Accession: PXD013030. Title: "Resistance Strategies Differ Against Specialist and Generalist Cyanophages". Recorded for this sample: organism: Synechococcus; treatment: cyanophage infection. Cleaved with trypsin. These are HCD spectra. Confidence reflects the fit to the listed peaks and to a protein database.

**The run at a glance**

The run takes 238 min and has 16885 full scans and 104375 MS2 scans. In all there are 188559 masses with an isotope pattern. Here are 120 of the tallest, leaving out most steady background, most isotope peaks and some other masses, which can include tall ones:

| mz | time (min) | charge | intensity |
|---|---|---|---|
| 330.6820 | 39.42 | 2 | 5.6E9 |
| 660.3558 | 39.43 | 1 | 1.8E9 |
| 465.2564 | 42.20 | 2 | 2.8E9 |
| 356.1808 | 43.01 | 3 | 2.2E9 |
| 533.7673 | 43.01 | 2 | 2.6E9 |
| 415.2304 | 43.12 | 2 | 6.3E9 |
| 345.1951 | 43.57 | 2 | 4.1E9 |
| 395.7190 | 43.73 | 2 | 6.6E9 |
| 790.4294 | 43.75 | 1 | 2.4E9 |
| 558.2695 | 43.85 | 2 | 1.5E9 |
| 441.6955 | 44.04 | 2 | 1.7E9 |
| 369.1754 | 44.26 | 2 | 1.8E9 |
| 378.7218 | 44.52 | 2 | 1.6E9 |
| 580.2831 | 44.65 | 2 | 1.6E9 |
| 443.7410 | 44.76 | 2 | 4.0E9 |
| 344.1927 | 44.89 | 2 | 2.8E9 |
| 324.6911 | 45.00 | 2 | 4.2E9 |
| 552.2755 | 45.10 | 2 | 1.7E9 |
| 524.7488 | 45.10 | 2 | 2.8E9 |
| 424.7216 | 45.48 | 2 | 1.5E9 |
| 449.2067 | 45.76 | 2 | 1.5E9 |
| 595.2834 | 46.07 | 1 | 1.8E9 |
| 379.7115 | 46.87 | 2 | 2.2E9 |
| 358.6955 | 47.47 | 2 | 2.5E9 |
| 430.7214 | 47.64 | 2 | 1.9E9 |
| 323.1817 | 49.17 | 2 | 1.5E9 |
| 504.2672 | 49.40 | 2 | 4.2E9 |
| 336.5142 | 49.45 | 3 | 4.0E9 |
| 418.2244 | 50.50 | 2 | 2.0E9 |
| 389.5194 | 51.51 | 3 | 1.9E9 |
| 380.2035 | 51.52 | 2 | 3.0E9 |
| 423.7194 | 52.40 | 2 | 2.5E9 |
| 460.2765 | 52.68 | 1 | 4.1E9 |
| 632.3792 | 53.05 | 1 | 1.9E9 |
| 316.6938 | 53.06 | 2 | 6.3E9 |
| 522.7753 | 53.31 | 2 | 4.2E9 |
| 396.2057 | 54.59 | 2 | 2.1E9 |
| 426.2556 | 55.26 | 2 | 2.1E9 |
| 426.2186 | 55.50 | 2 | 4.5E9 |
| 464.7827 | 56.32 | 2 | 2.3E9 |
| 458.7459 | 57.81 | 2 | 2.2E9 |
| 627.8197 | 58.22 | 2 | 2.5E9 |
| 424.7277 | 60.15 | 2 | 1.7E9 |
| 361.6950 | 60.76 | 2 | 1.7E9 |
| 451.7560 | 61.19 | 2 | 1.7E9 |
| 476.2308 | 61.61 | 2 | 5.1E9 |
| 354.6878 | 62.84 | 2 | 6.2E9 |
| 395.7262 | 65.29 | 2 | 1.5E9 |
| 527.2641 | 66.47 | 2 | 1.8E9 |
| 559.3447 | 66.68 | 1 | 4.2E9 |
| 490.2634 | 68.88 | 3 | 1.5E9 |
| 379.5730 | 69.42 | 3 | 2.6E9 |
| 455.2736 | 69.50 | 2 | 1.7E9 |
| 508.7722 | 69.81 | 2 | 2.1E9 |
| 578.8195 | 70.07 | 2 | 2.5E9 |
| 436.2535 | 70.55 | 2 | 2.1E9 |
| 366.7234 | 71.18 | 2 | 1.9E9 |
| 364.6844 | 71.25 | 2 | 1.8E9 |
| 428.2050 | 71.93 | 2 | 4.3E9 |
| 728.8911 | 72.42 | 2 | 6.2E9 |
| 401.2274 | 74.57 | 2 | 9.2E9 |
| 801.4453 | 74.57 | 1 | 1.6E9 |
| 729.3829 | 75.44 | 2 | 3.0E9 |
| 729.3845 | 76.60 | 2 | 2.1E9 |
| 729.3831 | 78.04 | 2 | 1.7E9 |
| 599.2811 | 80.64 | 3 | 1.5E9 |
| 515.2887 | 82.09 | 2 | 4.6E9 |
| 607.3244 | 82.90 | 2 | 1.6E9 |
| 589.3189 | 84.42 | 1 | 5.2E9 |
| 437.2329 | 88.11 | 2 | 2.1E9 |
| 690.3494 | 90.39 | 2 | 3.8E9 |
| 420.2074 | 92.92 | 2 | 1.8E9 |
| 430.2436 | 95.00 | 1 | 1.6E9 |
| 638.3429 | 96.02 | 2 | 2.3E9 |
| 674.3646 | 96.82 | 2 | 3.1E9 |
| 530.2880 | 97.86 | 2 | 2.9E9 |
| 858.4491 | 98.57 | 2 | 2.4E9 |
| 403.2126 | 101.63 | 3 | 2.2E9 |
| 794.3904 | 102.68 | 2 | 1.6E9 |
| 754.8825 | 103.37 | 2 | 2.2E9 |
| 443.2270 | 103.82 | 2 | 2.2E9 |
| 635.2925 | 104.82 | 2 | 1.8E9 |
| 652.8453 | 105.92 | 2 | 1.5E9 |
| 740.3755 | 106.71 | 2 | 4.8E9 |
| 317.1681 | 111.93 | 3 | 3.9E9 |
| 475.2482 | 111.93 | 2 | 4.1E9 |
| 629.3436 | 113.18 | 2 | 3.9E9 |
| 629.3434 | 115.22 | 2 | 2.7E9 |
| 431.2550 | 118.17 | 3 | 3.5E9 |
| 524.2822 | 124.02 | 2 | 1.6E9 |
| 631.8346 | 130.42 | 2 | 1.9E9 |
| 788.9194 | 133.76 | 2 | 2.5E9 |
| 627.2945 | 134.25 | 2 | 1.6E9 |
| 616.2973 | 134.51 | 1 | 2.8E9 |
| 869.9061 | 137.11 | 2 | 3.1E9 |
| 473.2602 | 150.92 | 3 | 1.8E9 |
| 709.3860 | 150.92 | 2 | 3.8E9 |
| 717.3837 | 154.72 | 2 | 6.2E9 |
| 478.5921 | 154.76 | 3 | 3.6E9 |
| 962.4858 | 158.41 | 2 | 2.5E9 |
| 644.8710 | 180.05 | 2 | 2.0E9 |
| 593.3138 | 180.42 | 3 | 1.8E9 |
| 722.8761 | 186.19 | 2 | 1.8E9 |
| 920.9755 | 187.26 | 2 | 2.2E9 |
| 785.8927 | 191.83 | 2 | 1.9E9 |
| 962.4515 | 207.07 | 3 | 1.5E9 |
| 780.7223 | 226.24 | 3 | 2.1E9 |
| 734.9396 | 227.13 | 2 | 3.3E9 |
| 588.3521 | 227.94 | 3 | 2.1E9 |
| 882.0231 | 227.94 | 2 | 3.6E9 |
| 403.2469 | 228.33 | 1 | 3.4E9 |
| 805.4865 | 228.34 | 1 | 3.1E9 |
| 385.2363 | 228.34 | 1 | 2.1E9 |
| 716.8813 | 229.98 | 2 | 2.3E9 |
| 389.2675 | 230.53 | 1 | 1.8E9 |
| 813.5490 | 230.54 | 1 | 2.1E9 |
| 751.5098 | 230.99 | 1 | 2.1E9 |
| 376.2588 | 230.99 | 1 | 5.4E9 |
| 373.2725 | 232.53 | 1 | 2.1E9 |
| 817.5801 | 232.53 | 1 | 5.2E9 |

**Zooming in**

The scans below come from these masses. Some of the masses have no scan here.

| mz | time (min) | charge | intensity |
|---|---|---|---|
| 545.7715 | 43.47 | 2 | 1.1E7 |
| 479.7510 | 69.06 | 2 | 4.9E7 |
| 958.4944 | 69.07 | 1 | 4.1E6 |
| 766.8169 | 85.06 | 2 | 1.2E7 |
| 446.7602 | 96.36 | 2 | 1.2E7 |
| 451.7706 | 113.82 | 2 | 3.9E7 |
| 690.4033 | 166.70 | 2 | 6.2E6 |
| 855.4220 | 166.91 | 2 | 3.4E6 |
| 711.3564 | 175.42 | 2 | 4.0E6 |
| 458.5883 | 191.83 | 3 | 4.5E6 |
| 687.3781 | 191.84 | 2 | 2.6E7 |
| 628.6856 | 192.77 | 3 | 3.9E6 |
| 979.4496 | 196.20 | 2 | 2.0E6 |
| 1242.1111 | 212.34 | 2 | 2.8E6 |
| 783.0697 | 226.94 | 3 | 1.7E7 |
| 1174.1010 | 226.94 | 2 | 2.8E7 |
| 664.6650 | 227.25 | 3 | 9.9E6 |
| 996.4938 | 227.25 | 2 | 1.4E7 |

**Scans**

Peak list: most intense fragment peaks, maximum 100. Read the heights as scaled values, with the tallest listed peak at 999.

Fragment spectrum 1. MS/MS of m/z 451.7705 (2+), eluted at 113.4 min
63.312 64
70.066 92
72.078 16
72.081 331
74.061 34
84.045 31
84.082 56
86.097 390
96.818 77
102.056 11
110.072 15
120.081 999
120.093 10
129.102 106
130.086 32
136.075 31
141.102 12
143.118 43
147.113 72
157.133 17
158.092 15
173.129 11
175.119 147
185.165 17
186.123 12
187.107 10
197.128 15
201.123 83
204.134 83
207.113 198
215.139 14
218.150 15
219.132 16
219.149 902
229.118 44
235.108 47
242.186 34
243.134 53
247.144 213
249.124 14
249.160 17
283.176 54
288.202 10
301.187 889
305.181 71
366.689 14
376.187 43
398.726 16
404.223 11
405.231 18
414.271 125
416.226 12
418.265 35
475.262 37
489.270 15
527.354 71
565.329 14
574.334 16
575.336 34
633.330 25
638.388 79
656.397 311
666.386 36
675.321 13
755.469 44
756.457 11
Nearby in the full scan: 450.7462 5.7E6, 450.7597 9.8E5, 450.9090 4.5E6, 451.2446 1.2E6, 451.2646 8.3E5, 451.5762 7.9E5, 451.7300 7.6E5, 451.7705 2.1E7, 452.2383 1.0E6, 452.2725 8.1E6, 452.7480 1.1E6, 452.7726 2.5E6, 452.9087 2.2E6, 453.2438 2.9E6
Peptide candidates:
- FVEILPGK (prob. 99%)
Interpreted peaks: 120.081 [imm F]; 219.149 [a(2)]; 301.187 [y(3)]; 86.097 [imm L/I]; 72.081 [imm V]; 656.397 [y(6)]; 247.144 [b(2)]; 414.271 [y(4)]; 129.102 [y(1)-H2O]; 70.066 [imm P]; 204.134 [y(2)]; 201.123 [int(VE-CO)]; 638.388 [y(6)-H2O]; 147.113 [y(1)]; 527.354 [y(5)]; 84.082 [imm K-NH3]; 283.176 [y(3)-H2O]; 243.134 [int(EI)]; 229.118 [int(VE)]; 755.469 [y(7)]; 376.187 [b(3)]; 130.086 [y(1)-NH3]; 84.045 [imm E-H2O]; 489.270 [b(4)]; 215.139 [int(EI-CO)]; 186.123 [y(2)-H2O]; 102.056 [imm E]; 187.107 [y(2)-NH3]

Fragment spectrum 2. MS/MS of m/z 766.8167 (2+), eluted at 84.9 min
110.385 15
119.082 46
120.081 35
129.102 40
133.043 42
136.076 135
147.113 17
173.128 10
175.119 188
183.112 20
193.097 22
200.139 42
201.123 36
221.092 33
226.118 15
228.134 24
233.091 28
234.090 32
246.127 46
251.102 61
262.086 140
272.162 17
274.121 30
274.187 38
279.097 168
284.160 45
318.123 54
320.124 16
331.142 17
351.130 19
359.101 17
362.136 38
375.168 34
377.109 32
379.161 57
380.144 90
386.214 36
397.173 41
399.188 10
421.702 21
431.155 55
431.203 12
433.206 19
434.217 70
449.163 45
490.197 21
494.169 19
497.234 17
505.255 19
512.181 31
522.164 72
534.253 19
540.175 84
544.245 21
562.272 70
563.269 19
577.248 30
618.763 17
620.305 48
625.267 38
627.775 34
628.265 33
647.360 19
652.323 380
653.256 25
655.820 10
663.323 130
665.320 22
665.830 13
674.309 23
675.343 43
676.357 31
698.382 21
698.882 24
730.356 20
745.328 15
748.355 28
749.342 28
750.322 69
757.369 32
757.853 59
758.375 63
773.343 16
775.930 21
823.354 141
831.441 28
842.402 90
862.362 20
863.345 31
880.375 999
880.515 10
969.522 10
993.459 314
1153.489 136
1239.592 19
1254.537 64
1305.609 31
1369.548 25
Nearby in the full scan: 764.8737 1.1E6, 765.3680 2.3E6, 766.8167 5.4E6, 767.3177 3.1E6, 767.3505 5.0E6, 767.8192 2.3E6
Peptide candidates:
- YDTC(+57.02)IGC(+57.02)TQC(+57.02)VR (prob. 99%)
Interpreted peaks: 880.375 [y(7)]; 993.459 [y(8)]; 175.119 [y(1)]; 279.097 [b(2)]; 823.354 [y(6)]; 262.086 [int(TC(+57.02))]; 1153.489 [y(9)]; 136.076 [imm Y]; 663.323 [y(5)]; 380.144 [b(3)]; 540.175 [b(4)]; 522.164 [b(4)-H2O]; 562.272 [y(4)]; 434.217 [y(3)]; 1254.537 [y(10)]; 251.102 [a(2)]; 246.127 [int(C(+57.02)I-CO)]; 133.043 [imm C(cam)]; 274.187 [y(2)]; 362.136 [b(3)-H2O]; 625.267 [a(5)]; 375.168 [int(TC(+57.02)I)]; 627.775 [y(10)++]; 234.090 [int(TC(+57.02)-CO)]; 377.109 [int(DTC(+57.02))]; 863.345 [y(7)-NH3]; 512.181 [a(4)]; 274.121 [int(C(+57.02)I)]; 577.248 [y(9)++]; 653.256 [b(5)]; 490.197 [int(DTC(+57.02)I)]; 862.362 [y(7)-H2O]; 618.763 [y(10)-H2O++]; 359.101 [int(DTC(+57.02)-H2O)]; 497.234 [y(8)++]; 331.142 [int(C(+57.02)IG)]

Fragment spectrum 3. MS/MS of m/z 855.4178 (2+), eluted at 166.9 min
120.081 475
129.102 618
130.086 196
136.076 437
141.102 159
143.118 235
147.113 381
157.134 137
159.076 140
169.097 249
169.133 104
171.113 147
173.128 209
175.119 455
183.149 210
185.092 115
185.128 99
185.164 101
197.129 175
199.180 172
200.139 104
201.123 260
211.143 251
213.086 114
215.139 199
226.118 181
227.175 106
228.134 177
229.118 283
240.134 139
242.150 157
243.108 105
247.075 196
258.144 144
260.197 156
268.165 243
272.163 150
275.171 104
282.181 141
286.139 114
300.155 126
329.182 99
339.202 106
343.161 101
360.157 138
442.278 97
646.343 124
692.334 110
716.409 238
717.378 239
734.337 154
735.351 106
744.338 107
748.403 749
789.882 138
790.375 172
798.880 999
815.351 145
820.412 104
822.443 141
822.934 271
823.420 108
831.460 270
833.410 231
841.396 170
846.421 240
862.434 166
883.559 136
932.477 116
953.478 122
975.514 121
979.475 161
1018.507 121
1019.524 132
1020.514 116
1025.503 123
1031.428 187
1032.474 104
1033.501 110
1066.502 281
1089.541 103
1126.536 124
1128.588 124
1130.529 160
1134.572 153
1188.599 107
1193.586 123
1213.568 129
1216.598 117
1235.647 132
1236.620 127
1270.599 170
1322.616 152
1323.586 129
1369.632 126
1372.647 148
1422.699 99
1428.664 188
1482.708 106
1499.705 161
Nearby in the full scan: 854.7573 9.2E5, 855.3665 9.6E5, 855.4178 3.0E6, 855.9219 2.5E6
Peptide candidates:
- IPAGTGFSGFEEELQK (prob. 99%)
Interpreted peaks: 798.880 [y(15)++]; 129.102 [y(1)-H2O]; 120.081 [imm F]; 147.113 [y(1)]; 1066.502 [y(9)]; 211.143 [b(2)]; 846.421 [prec-H2O++]; 183.149 [a(2)]; 130.086 [y(1)-NH3]; 1428.664 [y(13)]; 226.118 [int(PAG)]; 790.375 [y(15)-NH3++]; 1270.599 [y(11)]; 979.475 [y(8)]; 1499.705 [y(14)]; 258.144 [y(2)-NH3]; 282.181 [b(3)]; 789.882 [y(15)-H2O++]; 1213.568 [y(10)]; 646.343 [y(5)]; 339.202 [b(4)]; 275.171 [y(2)]

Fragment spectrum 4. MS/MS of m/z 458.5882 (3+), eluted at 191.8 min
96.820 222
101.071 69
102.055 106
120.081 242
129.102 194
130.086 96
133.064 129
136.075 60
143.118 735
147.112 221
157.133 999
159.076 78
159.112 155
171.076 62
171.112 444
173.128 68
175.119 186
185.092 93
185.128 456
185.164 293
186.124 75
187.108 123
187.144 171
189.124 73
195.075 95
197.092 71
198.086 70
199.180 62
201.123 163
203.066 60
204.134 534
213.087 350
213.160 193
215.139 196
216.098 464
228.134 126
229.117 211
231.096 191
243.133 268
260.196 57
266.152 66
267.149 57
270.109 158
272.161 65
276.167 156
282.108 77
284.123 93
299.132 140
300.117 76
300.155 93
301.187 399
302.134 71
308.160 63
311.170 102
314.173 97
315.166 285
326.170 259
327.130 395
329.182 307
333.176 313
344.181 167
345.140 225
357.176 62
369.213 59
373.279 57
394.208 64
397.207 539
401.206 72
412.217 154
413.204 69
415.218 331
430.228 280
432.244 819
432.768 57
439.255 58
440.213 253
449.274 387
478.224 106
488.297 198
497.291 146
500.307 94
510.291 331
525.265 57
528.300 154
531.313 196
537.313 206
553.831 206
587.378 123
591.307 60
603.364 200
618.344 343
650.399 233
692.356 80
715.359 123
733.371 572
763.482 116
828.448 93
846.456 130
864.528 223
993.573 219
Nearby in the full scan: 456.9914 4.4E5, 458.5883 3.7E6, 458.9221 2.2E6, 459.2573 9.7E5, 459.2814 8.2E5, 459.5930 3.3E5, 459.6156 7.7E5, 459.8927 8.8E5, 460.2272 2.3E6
Peptide candidates:
- AIETIIDSVVEGK (prob. 99%)
Interpreted peaks: 157.133 [a(2)]; 432.244 [y(4)]; 733.371 [y(7)]; 397.207 [b(4)-H2O]; 204.134 [y(2)]; 185.128 [b(2)]; 618.344 [y(6)]; 415.218 [b(4)]; 510.291 [b(5)-H2O]; 333.176 [y(3)]; 315.166 [y(3)-H2O]; 326.170 [int(IET-H2O)]; 147.112 [y(1)]; 531.313 [y(5)]; 129.102 [y(1)-H2O]; 344.181 [int(IET)]; 528.300 [b(5)]; 846.456 [y(8)]; 187.108 [y(2)-NH3]; 715.359 [y(7)-H2O]; 102.055 [imm E]; 314.173 [b(3)]; 130.086 [y(1)-NH3]; 500.307 [a(5)]; 828.448 [y(8)-H2O]; 284.123 [int(DSV-H2O)]; 186.124 [y(2)-H2O]; 302.134 [int(DSV)]

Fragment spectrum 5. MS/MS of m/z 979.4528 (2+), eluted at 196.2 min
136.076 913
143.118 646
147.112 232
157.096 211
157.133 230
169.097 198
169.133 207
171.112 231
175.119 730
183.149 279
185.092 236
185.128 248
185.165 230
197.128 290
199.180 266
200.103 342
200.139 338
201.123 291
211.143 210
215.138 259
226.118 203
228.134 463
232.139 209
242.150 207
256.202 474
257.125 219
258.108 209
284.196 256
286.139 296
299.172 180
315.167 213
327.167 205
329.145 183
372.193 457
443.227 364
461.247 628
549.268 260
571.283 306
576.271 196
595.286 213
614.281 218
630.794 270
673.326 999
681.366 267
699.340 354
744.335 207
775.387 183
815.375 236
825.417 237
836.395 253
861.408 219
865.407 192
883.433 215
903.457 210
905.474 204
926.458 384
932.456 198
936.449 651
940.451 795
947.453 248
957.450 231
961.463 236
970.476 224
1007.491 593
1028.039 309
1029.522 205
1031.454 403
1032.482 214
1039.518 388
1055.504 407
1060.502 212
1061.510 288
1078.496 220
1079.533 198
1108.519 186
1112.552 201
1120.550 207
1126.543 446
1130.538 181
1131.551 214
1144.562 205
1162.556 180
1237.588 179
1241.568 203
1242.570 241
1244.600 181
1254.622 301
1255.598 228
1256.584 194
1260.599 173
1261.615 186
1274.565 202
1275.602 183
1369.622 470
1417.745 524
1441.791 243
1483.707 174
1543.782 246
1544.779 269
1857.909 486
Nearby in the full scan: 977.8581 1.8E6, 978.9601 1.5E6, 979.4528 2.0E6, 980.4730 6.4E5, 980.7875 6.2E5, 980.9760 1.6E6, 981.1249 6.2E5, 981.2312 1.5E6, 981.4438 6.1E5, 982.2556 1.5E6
Peptide candidates:
- LNSC(+57.02)LDQAETYLC(+57.02)ELK selected as M+1 (prob. 98%)
Interpreted peaks: 136.076 [imm Y]; 1369.622 [y(11)]; 228.134 [b(2)]; 1126.543 [y(9)]; 1055.504 [y(8)]; 1031.454 [b(9)]; 926.458 [y(7)]; 200.139 [a(2)]; 1254.622 [y(10)]; 549.268 [y(4)]; 825.417 [y(6)]; 147.112 [y(1)]; 315.167 [b(3)]; 1108.519 [y(9)-H2O]; 1237.588 [y(10)-NH3]

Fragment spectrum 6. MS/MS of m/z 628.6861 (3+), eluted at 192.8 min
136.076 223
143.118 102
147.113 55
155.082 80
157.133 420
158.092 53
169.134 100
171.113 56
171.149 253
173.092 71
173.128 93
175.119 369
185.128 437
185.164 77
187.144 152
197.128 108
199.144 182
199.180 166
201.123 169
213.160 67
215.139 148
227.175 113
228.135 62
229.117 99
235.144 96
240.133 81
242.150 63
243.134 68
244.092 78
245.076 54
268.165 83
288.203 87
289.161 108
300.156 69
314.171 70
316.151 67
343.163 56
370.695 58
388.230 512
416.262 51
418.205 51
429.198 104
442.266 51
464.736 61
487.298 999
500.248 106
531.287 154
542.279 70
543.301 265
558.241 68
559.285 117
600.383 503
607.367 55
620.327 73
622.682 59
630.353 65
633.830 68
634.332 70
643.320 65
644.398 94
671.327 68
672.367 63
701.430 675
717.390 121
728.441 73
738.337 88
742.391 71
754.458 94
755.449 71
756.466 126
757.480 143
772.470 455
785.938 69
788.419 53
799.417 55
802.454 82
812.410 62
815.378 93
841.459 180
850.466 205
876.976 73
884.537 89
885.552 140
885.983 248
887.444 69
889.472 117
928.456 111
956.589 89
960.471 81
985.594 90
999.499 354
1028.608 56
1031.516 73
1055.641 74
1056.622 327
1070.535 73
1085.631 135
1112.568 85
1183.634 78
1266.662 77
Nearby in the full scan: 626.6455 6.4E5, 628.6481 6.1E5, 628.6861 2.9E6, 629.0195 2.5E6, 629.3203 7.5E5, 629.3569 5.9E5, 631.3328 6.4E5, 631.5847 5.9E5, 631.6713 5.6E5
Peptide candidates:
- IAEDIEKEALATLVVNR (prob. 99%)
Interpreted peaks: 487.298 [y(4)]; 701.430 [y(6)]; 388.230 [y(3)]; 600.383 [y(5)]; 772.470 [y(7)]; 185.128 [b(2)]; 157.133 [a(2)]; 175.119 [y(1)]; 999.499 [b(9)]; 171.149 [int(VV-CO)]; 885.983 [y(16)++]; 850.466 [y(15)++]; 199.144 [int(VV)]; 841.459 [y(15)-H2O++]; 201.123 [int(DI-CO)]; 187.144 [int(TL-CO)]; 215.139 [int(TL)]; 885.552 [y(8)]; 1085.631 [y(10)]; 928.456 [b(8)]; 289.161 [y(2)]; 197.128 [int(TL-H2O)]; 500.248 [b(9)++]; 429.198 [b(4)]; 229.117 [int(DI)]; 754.458 [y(7)-H2O]; 956.589 [y(9)]; 155.082 [int(AT-H2O)]; 1266.662 [b(12)-H2O]; 185.164 [int(LV-CO)]; 876.976 [y(16)-H2O++]; 173.092 [int(AT)]; 634.332 [b(12)-H2O++ isotope]; 314.171 [b(3)]; 542.279 [b(5)]; 785.938 [y(14)++]; 243.134 [int(IE)]; 671.327 [b(6)]; 633.830 [b(12)-H2O++]; 213.160 [int(LV)]; 464.736 [b(8)++]; 622.682 [prec-H2O+++]; 607.367 [y(11)++]; 799.417 [b(7)]; 245.076 [int(ED)]; 158.092 [y(1)-NH3]; 442.266 [int(KEAL)]

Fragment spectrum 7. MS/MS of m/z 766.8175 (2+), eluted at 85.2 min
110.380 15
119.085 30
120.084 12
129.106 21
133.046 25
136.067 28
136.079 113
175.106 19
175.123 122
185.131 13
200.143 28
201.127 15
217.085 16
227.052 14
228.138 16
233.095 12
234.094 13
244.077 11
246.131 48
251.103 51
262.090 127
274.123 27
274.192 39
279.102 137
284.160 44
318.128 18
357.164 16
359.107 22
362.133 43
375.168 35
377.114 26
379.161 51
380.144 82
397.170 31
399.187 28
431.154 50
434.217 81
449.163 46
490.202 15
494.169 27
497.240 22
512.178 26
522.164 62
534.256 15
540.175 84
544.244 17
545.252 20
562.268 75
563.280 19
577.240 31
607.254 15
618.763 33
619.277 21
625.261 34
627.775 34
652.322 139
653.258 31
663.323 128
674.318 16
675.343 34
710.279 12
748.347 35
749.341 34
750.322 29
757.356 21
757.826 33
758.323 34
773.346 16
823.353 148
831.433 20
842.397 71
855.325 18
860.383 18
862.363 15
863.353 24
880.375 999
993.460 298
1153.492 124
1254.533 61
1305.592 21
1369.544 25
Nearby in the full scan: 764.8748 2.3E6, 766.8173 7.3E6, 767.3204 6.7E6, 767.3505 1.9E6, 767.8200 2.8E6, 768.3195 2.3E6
The same precursor as scan 2 and at about the same time. Shared peaks include scan 2's y(6), y(7), y(8), y(8)++, y(9), y(9)++, y(10) and y(10)++.
Peptide candidates:
- YDTC(+57.02)IGC(+57.02)TQC(+57.02)VR (prob. 99%)
Interpreted peaks: 880.375 [y(7)]; 993.460 [y(8)]; 823.353 [y(6)]; 279.102 [b(2)]; 663.323 [y(5)]; 1153.492 [y(9)]; 540.175 [b(4)]; 380.144 [b(3)]; 434.217 [y(3)]; 562.268 [y(4)]; 522.164 [b(4)-H2O]; 1254.533 [y(10)]; 251.103 [a(2)]; 362.133 [b(3)-H2O]; 274.192 [y(2)]; 375.168 [int(TC(+57.02)I)]; 627.775 [y(10)++]; 625.261 [a(5)]; 618.763 [y(10)-H2O++]; 653.258 [b(5)]; 577.240 [y(9)++]; 274.123 [int(C(+57.02)I)]; 377.114 [int(DTC(+57.02))]; 512.178 [a(4)]; 1369.544 [y(11)]; 863.353 [y(7)-NH3]; 497.240 [y(8)++]; 545.252 [y(4)-NH3]; 862.363 [y(7)-H2O]; 710.279 [b(6)]

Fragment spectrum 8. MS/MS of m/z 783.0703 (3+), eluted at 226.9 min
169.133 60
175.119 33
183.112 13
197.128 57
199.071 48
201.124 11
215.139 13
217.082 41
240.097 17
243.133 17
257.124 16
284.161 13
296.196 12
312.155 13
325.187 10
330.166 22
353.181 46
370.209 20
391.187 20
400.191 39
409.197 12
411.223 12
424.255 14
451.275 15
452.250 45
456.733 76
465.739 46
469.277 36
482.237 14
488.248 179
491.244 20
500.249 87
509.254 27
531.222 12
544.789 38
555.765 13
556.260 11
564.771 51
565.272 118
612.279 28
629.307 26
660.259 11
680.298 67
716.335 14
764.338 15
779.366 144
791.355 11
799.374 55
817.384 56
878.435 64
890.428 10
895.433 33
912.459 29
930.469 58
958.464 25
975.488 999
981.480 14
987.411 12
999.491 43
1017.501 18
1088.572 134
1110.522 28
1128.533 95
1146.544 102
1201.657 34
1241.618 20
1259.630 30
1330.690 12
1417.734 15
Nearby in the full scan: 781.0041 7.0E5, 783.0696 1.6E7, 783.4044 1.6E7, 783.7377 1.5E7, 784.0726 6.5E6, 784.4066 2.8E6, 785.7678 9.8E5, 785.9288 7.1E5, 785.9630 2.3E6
Peptide candidates:
- QQLVC(+57.02)STLSEILPVVDNFER (prob. 99%)
Interpreted peaks: 975.488 [y(8)]; 488.248 [y(8)++]; 779.366 [y(6)]; 1088.572 [y(9)]; 565.272 [y(4)]; 1146.544 [b(10)]; 1128.533 [b(10)-H2O]; 680.298 [y(5)]; 878.435 [y(7)]; 169.133 [int(PV-CO)]; 930.469 [b(8)]; 197.128 [int(PV)]; 817.384 [b(7)]; 799.374 [b(7)-H2O]; 199.071 [int(SE-H2O)]; 353.181 [b(3)-NH3]; 452.250 [b(4)-NH3]; 999.491 [b(9)-H2O]; 217.082 [int(SE)]; 544.789 [y(9)++]; 469.277 [b(4)]; 1201.657 [y(10)]; 175.119 [y(1)]; 1259.630 [b(11)]; 912.459 [b(8)-H2O]; 612.279 [b(5)-NH3]; 629.307 [b(5)]; 958.464 [y(8)-NH3]; 330.166 [int(LSE)]; 370.209 [b(3)]; 1241.618 [b(11)-H2O]; 1017.501 [b(9)]; 240.097 [b(2)-NH3]; 243.133 [int(EI)]; 257.124 [b(2)]; 1417.734 [y(12)]; 716.335 [b(6)]; 312.155 [int(LSE-H2O)]; 215.139 [int(TL)]; 183.112 [int(LS-H2O)]; 411.223 [int(PVVD)]; 296.196 [int(PVV)]; 1330.690 [y(11)]; 201.124 [int(LS)]

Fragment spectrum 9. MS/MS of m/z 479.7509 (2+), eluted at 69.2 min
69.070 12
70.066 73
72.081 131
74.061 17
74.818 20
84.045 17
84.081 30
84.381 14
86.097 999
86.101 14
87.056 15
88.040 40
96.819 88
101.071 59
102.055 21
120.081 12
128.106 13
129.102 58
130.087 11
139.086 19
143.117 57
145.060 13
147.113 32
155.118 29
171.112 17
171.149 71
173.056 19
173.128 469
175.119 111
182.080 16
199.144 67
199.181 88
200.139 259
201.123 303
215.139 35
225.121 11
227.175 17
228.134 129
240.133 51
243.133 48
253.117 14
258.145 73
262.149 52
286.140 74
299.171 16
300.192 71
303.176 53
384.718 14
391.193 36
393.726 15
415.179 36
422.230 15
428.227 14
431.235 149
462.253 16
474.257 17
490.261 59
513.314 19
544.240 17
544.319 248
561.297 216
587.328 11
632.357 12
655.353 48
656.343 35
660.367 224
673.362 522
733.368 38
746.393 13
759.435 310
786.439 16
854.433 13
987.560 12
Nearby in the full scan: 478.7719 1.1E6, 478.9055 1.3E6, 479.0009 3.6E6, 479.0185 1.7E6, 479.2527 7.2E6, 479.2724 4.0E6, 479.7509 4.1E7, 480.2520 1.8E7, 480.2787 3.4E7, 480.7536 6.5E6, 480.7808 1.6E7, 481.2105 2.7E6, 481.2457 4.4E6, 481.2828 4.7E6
Peptide candidates:
- DGIELQQR (prob. 99%)
Interpreted peaks: 86.097 [imm L/I]; 673.362 [y(5)]; 544.319 [y(4)]; 431.235 [y(3)]; 175.119 [y(1)]; 286.140 [b(3)]; 258.145 [a(3)]; 101.071 [imm Q]; 143.117 [int(GI-CO)]; 303.176 [y(2)]; 243.133 [int(IE)]; 655.353 [y(5)-H2O]; 88.040 [a(1)]; 415.179 [b(4)]; 215.139 [int(IE-CO)]; 102.055 [imm E]; 173.056 [b(2)]; 171.112 [int(GI)]; 84.045 [imm E-H2O]; 786.439 [y(6)]; 393.726 [y(6)++]; 384.718 [y(6)-H2O++]; 145.060 [a(2)]; 225.121 [int(IE-H2O)]
Probable co-eluting peptide: TVVVAVESR (2+, m/z 480.28): 201.123 [b(2)]; 262.149 [y(2)]; 300.192 [b(3)]; 391.193 [y(3)]; 490.261 [y(4)]; 561.297 [y(5)]; 660.367 [y(6)]; 759.435 [y(7)]

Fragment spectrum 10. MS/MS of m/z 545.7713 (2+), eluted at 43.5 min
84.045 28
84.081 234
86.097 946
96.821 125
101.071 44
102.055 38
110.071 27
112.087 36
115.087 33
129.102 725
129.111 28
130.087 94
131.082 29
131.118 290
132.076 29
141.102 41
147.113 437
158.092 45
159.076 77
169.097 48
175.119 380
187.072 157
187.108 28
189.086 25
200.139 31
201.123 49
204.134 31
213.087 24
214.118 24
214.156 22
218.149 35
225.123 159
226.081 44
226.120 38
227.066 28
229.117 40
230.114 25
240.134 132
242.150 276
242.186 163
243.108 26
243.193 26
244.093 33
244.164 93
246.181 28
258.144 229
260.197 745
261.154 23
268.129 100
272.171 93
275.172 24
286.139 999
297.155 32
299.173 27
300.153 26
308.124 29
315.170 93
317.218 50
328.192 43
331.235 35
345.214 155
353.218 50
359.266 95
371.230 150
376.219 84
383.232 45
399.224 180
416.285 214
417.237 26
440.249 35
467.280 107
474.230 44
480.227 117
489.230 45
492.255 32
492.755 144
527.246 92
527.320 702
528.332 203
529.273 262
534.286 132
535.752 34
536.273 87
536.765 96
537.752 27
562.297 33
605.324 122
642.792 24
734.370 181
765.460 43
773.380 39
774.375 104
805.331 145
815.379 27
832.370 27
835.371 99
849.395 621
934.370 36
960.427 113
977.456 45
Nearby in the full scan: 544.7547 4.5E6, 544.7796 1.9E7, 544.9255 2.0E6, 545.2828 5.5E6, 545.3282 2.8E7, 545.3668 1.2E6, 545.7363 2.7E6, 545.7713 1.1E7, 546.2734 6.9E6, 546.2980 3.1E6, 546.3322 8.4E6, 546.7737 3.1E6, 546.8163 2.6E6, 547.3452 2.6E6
Peptide candidates:
- LQDEAGTTQK (prob. 99%)
Interpreted peaks: 86.097 [imm L/I]; 129.102 [y(1)-H2O]; 849.395 [y(8)]; 147.113 [y(1)]; 242.150 [b(2)]; 84.081 [imm K-NH3]; 258.144 [y(2)-NH3]; 734.370 [y(7)]; 225.123 [b(2)-NH3]; 534.286 [y(5)]; 605.324 [y(6)]; 480.227 [y(9)-H2O++]; 960.427 [y(9)-NH3]; 536.765 [prec-H2O++]; 130.087 [y(1)-NH3]; 376.219 [y(3)]; 489.230 [y(9)++]; 977.456 [y(9)]; 101.071 [imm Q]; 102.055 [imm E]; 84.045 [imm E-H2O]; 832.370 [y(8)-NH3]; 230.114 [int(AGT)]; 275.172 [y(2)]; 214.156 [a(2)]

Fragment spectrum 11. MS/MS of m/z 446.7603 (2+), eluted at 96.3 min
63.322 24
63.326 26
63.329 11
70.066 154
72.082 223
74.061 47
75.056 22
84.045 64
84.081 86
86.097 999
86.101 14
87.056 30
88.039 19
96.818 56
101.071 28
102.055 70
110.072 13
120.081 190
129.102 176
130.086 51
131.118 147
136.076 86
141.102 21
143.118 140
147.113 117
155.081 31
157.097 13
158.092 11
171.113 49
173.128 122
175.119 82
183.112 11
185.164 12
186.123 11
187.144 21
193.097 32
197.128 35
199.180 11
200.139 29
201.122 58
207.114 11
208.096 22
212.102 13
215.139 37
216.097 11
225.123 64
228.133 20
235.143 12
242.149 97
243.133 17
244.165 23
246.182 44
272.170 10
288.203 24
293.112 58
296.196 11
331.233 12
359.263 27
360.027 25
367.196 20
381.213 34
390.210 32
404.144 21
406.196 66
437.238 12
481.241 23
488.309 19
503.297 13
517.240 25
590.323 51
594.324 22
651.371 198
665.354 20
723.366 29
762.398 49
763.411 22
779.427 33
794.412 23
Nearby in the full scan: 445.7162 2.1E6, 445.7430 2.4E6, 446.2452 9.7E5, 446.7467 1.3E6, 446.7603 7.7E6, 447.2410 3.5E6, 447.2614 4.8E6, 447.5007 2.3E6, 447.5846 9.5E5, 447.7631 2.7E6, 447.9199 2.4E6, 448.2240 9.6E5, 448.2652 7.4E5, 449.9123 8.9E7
Peptide candidates:
- LQYELVK (prob. 99%)
Interpreted peaks: 86.097 [imm L/I]; 72.082 [imm V]; 651.371 [y(5)]; 129.102 [y(1)-H2O]; 147.113 [y(1)]; 242.149 [b(2)]; 136.076 [imm Y]; 84.081 [imm K-NH3]; 102.055 [imm E]; 406.196 [int(YEL)]; 225.123 [b(2)-NH3]; 84.045 [imm E-H2O]; 293.112 [int(YE)]; 130.086 [y(1)-NH3]; 762.398 [y(6)-NH3]; 246.182 [y(2)]; 215.139 [int(EL-CO)]; 381.213 [y(6)-H2O++]; 779.427 [y(6)]; 101.071 [imm Q]; 359.263 [y(3)]; 488.309 [y(4)]; 243.133 [int(EL)]

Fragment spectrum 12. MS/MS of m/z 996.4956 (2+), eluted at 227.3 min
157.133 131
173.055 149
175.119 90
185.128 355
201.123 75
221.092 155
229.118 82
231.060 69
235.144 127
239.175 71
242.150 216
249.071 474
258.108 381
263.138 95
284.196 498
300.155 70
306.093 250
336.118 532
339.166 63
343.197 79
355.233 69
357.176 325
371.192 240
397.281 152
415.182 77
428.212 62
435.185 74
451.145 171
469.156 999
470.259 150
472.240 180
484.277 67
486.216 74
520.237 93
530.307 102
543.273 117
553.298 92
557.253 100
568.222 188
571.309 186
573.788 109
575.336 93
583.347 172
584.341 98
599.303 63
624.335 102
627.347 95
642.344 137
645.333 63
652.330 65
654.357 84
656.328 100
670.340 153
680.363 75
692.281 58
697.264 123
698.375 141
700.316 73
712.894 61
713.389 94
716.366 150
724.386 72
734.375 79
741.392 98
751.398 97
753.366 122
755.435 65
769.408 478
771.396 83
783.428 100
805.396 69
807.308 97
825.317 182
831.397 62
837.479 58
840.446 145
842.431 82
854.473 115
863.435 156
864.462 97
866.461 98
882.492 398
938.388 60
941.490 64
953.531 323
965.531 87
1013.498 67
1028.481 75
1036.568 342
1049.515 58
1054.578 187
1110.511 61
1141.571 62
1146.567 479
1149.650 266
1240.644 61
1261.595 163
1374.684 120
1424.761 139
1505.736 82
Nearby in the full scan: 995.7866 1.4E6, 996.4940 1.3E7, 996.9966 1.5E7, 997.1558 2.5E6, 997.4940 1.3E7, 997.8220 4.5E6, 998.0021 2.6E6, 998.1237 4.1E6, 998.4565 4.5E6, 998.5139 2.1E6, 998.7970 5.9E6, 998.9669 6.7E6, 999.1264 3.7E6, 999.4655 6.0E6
Peptide candidates:
- ALVLGEDALATIQEVYGDD (prob. 99%)
Interpreted peaks: 469.156 [y(4)]; 336.118 [int(YGD)]; 284.196 [b(3)]; 769.408 [b(8)]; 249.071 [y(2)]; 882.492 [b(9)]; 258.108 [int(QE)]; 185.128 [b(2)]; 1036.568 [b(11)-H2O]; 357.176 [int(QEV)]; 953.531 [b(10)]; 1149.650 [b(12)-H2O]; 306.093 [y(3)]; 371.192 [int(IQE)]; 242.150 [int(IQ)]; 568.222 [y(5)]; 1054.578 [b(11)]; 825.317 [y(7)]; 472.240 [int(TIQE)]; 583.347 [b(6)]; 451.145 [y(4)-H2O]; 221.092 [int(YG)]; 397.281 [b(4)]; 470.259 [int(IQEV)]; 173.055 [int(GD)]; 698.375 [b(7)]; 1424.761 [b(14)]; 157.133 [a(2)]; 235.144 [int(VY-CO)]; 697.264 [y(6)]; 807.308 [y(7)-H2O]; 751.398 [b(8)-H2O]; 263.138 [int(VY)]; 520.237 [int(QEVY)]; 229.118 [int(EV)]; 343.197 [int(TIQ)]; 415.182 [int(LGED)]; 680.363 [b(7)-H2O]; 201.123 [int(EV-CO)]; 435.185 [int(VYGD)]; 300.155 [int(LGE)]; 231.060 [y(2)-H2O]; 339.166 [int(QEV-H2O)]

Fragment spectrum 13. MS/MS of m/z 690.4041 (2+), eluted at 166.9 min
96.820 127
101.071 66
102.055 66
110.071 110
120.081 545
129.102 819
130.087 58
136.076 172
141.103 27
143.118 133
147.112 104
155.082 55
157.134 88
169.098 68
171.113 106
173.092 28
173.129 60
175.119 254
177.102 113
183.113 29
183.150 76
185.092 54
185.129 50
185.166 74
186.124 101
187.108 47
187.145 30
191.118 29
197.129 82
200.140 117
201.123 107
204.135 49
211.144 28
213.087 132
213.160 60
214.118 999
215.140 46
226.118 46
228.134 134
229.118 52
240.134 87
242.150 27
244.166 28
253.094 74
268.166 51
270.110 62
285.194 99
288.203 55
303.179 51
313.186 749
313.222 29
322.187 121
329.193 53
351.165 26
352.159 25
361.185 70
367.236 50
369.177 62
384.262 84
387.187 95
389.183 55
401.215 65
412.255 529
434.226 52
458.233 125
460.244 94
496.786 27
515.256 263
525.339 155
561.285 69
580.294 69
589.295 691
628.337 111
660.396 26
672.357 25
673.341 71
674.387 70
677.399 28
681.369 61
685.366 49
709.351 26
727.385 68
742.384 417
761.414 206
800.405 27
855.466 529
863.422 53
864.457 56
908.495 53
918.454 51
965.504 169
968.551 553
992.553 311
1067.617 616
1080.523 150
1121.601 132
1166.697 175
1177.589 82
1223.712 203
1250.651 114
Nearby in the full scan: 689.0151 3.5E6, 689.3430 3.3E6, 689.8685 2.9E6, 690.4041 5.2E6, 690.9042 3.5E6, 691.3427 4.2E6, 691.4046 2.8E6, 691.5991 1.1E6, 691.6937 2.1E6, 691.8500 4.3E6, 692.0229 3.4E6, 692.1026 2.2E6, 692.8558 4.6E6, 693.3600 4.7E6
Peptide candidates:
- (+57.02)-VGVVLLNLGGPER (prob. 90%)
Interpreted peaks: 214.118 [b(2)]; 129.102 [a(1)]; 313.186 [b(3)]; 1067.617 [y(10)]; 968.551 [y(9)]; 412.255 [b(4)]; 855.466 [y(8)]; 742.384 [y(7)]; 515.256 [y(5)]; 175.119 [y(1)]; 1223.712 [y(12)]; 1166.697 [y(11)]; 525.339 [b(5)]; 228.134 [int(LN)]; 143.118 [int(LG-CO)]; 458.233 [y(4)]; 200.140 [int(LN-CO)]; 628.337 [y(6)]; 171.113 [int(LG)]; 186.124 [a(2)]; 285.194 [a(3)]; 384.262 [a(4)]; 185.166 [int(VL-CO)]; 102.055 [imm E]; 401.215 [y(3)]; 213.160 [int(VL)]; 155.082 [int(GP)]

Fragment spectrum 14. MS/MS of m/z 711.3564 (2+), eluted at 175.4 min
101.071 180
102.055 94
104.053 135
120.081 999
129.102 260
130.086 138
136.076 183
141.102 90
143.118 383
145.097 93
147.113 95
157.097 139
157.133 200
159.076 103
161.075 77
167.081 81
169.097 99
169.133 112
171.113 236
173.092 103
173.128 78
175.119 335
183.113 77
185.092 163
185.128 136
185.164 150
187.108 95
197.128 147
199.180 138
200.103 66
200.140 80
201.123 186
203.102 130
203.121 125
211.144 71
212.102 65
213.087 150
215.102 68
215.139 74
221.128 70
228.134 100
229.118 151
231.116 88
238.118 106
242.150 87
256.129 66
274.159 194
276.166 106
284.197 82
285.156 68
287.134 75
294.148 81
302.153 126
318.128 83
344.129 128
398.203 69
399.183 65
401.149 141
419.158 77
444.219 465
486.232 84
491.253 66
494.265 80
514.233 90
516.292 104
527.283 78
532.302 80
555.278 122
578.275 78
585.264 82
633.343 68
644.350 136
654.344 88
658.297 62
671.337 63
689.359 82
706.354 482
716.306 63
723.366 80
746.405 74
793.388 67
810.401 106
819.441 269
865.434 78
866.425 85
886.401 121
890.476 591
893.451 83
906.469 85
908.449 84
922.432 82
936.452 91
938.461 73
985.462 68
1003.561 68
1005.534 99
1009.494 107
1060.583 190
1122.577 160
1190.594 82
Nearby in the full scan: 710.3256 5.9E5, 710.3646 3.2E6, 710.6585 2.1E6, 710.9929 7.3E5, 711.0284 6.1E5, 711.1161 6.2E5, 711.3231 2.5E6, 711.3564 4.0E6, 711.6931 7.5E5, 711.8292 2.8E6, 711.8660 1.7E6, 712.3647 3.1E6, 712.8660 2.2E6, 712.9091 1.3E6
Peptide candidates:
- ETMGIALGMIETR (prob. 99%)
Interpreted peaks: 890.476 [y(8)]; 706.354 [y(6)]; 175.119 [y(1)]; 819.441 [y(7)]; 1060.583 [y(10)]; 213.087 [b(2)-H2O]; 401.149 [b(4)-H2O]; 104.053 [imm M]; 203.102 [a(2)]; 344.129 [b(3)-H2O]; 302.153 [int(MGI)]; 276.166 [y(2)]; 102.055 [a(1)]; 514.233 [b(5)-H2O]; 242.150 [int(GIA)]; 585.264 [b(6)-H2O]; 419.158 [b(4)]; 1003.561 [y(9)]

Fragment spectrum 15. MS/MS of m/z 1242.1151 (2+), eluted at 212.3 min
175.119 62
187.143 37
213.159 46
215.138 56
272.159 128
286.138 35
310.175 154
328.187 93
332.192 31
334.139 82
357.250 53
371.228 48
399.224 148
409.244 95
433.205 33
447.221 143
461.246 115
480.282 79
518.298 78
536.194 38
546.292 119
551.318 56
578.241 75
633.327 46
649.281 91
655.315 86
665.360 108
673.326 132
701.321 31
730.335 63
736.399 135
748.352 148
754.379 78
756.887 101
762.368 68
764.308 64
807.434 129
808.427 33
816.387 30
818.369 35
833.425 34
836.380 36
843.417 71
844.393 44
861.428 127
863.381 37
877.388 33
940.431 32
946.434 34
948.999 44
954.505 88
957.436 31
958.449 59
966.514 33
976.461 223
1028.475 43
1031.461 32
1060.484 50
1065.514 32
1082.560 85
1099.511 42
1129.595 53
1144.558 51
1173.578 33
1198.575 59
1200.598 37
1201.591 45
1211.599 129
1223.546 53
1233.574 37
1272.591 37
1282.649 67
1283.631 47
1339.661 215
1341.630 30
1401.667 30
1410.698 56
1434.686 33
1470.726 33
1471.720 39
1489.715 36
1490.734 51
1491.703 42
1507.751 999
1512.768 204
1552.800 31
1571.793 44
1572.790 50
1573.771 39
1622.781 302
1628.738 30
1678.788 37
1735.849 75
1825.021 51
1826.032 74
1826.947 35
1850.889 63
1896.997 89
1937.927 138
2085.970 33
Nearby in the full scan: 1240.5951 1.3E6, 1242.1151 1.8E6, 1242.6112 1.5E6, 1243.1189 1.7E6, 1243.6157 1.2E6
Peptide candidates:
- LVDAFSDLDPAGAEQFAANAAVYK (prob. 90%)
Interpreted peaks: 1507.751 [y(15)]; 1622.781 [y(16)]; 976.461 [b(9)]; 1339.661 [y(13)]; 310.175 [y(2)]; 748.352 [b(7)]; 399.224 [b(4)]; 1937.927 [y(19)]; 736.399 [y(7)]; 1211.599 [y(11)]; 807.434 [y(8)]; 861.428 [b(8)]; 546.292 [b(5)]; 665.360 [y(6)]; 409.244 [y(3)]; 328.187 [b(3)]; 954.505 [y(9)]; 1082.560 [y(10)]; 334.139 [int(DAF)]; 480.282 [y(4)]; 754.379 [y(15)++]; 518.298 [a(5)]; 1735.849 [y(17)]; 843.417 [b(8)-H2O]; 1282.649 [y(12)]; 1850.889 [y(18)]; 730.335 [b(7)-H2O]; 958.449 [b(9)-H2O]; 551.318 [y(5)]; 1410.698 [y(14)]; 1490.734 [y(15)-NH3]; 1144.558 [b(11)]; 371.228 [a(4)]; 633.327 [b(6)]; 213.159 [b(2)]; 286.138 [int(VDA)]; 433.205 [int(VDAF)]; 1401.667 [b(14)]

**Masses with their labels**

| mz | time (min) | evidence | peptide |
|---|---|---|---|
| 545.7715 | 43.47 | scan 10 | LQDEAGTTQK |
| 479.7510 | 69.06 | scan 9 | DGIELQQR |
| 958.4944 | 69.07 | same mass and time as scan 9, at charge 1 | DGIELQQR |
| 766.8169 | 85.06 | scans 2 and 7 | YDTC(+57.02)IGC(+57.02)TQC(+57.02)VR |
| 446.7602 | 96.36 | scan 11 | LQYELVK |
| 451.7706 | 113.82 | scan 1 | FVEILPGK |
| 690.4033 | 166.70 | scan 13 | (+57.02)-VGVVLLNLGGPER |
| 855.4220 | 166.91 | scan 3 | IPAGTGFSGFEEELQK |
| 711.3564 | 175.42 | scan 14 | ETMGIALGMIETR |
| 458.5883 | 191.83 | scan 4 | AIETIIDSVVEGK |
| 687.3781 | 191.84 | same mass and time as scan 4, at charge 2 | AIETIIDSVVEGK |
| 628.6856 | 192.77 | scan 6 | IAEDIEKEALATLVVNR |
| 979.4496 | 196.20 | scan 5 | LNSC(+57.02)LDQAETYLC(+57.02)ELK selected as M+1 |
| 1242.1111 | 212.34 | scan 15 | LVDAFSDLDPAGAEQFAANAAVYK |
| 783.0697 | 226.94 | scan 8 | QQLVC(+57.02)STLSEILPVVDNFER |
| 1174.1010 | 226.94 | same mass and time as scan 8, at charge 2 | QQLVC(+57.02)STLSEILPVVDNFER |
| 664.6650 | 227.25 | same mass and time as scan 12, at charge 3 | ALVLGEDALATIQEVYGDD |
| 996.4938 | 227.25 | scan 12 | ALVLGEDALATIQEVYGDD |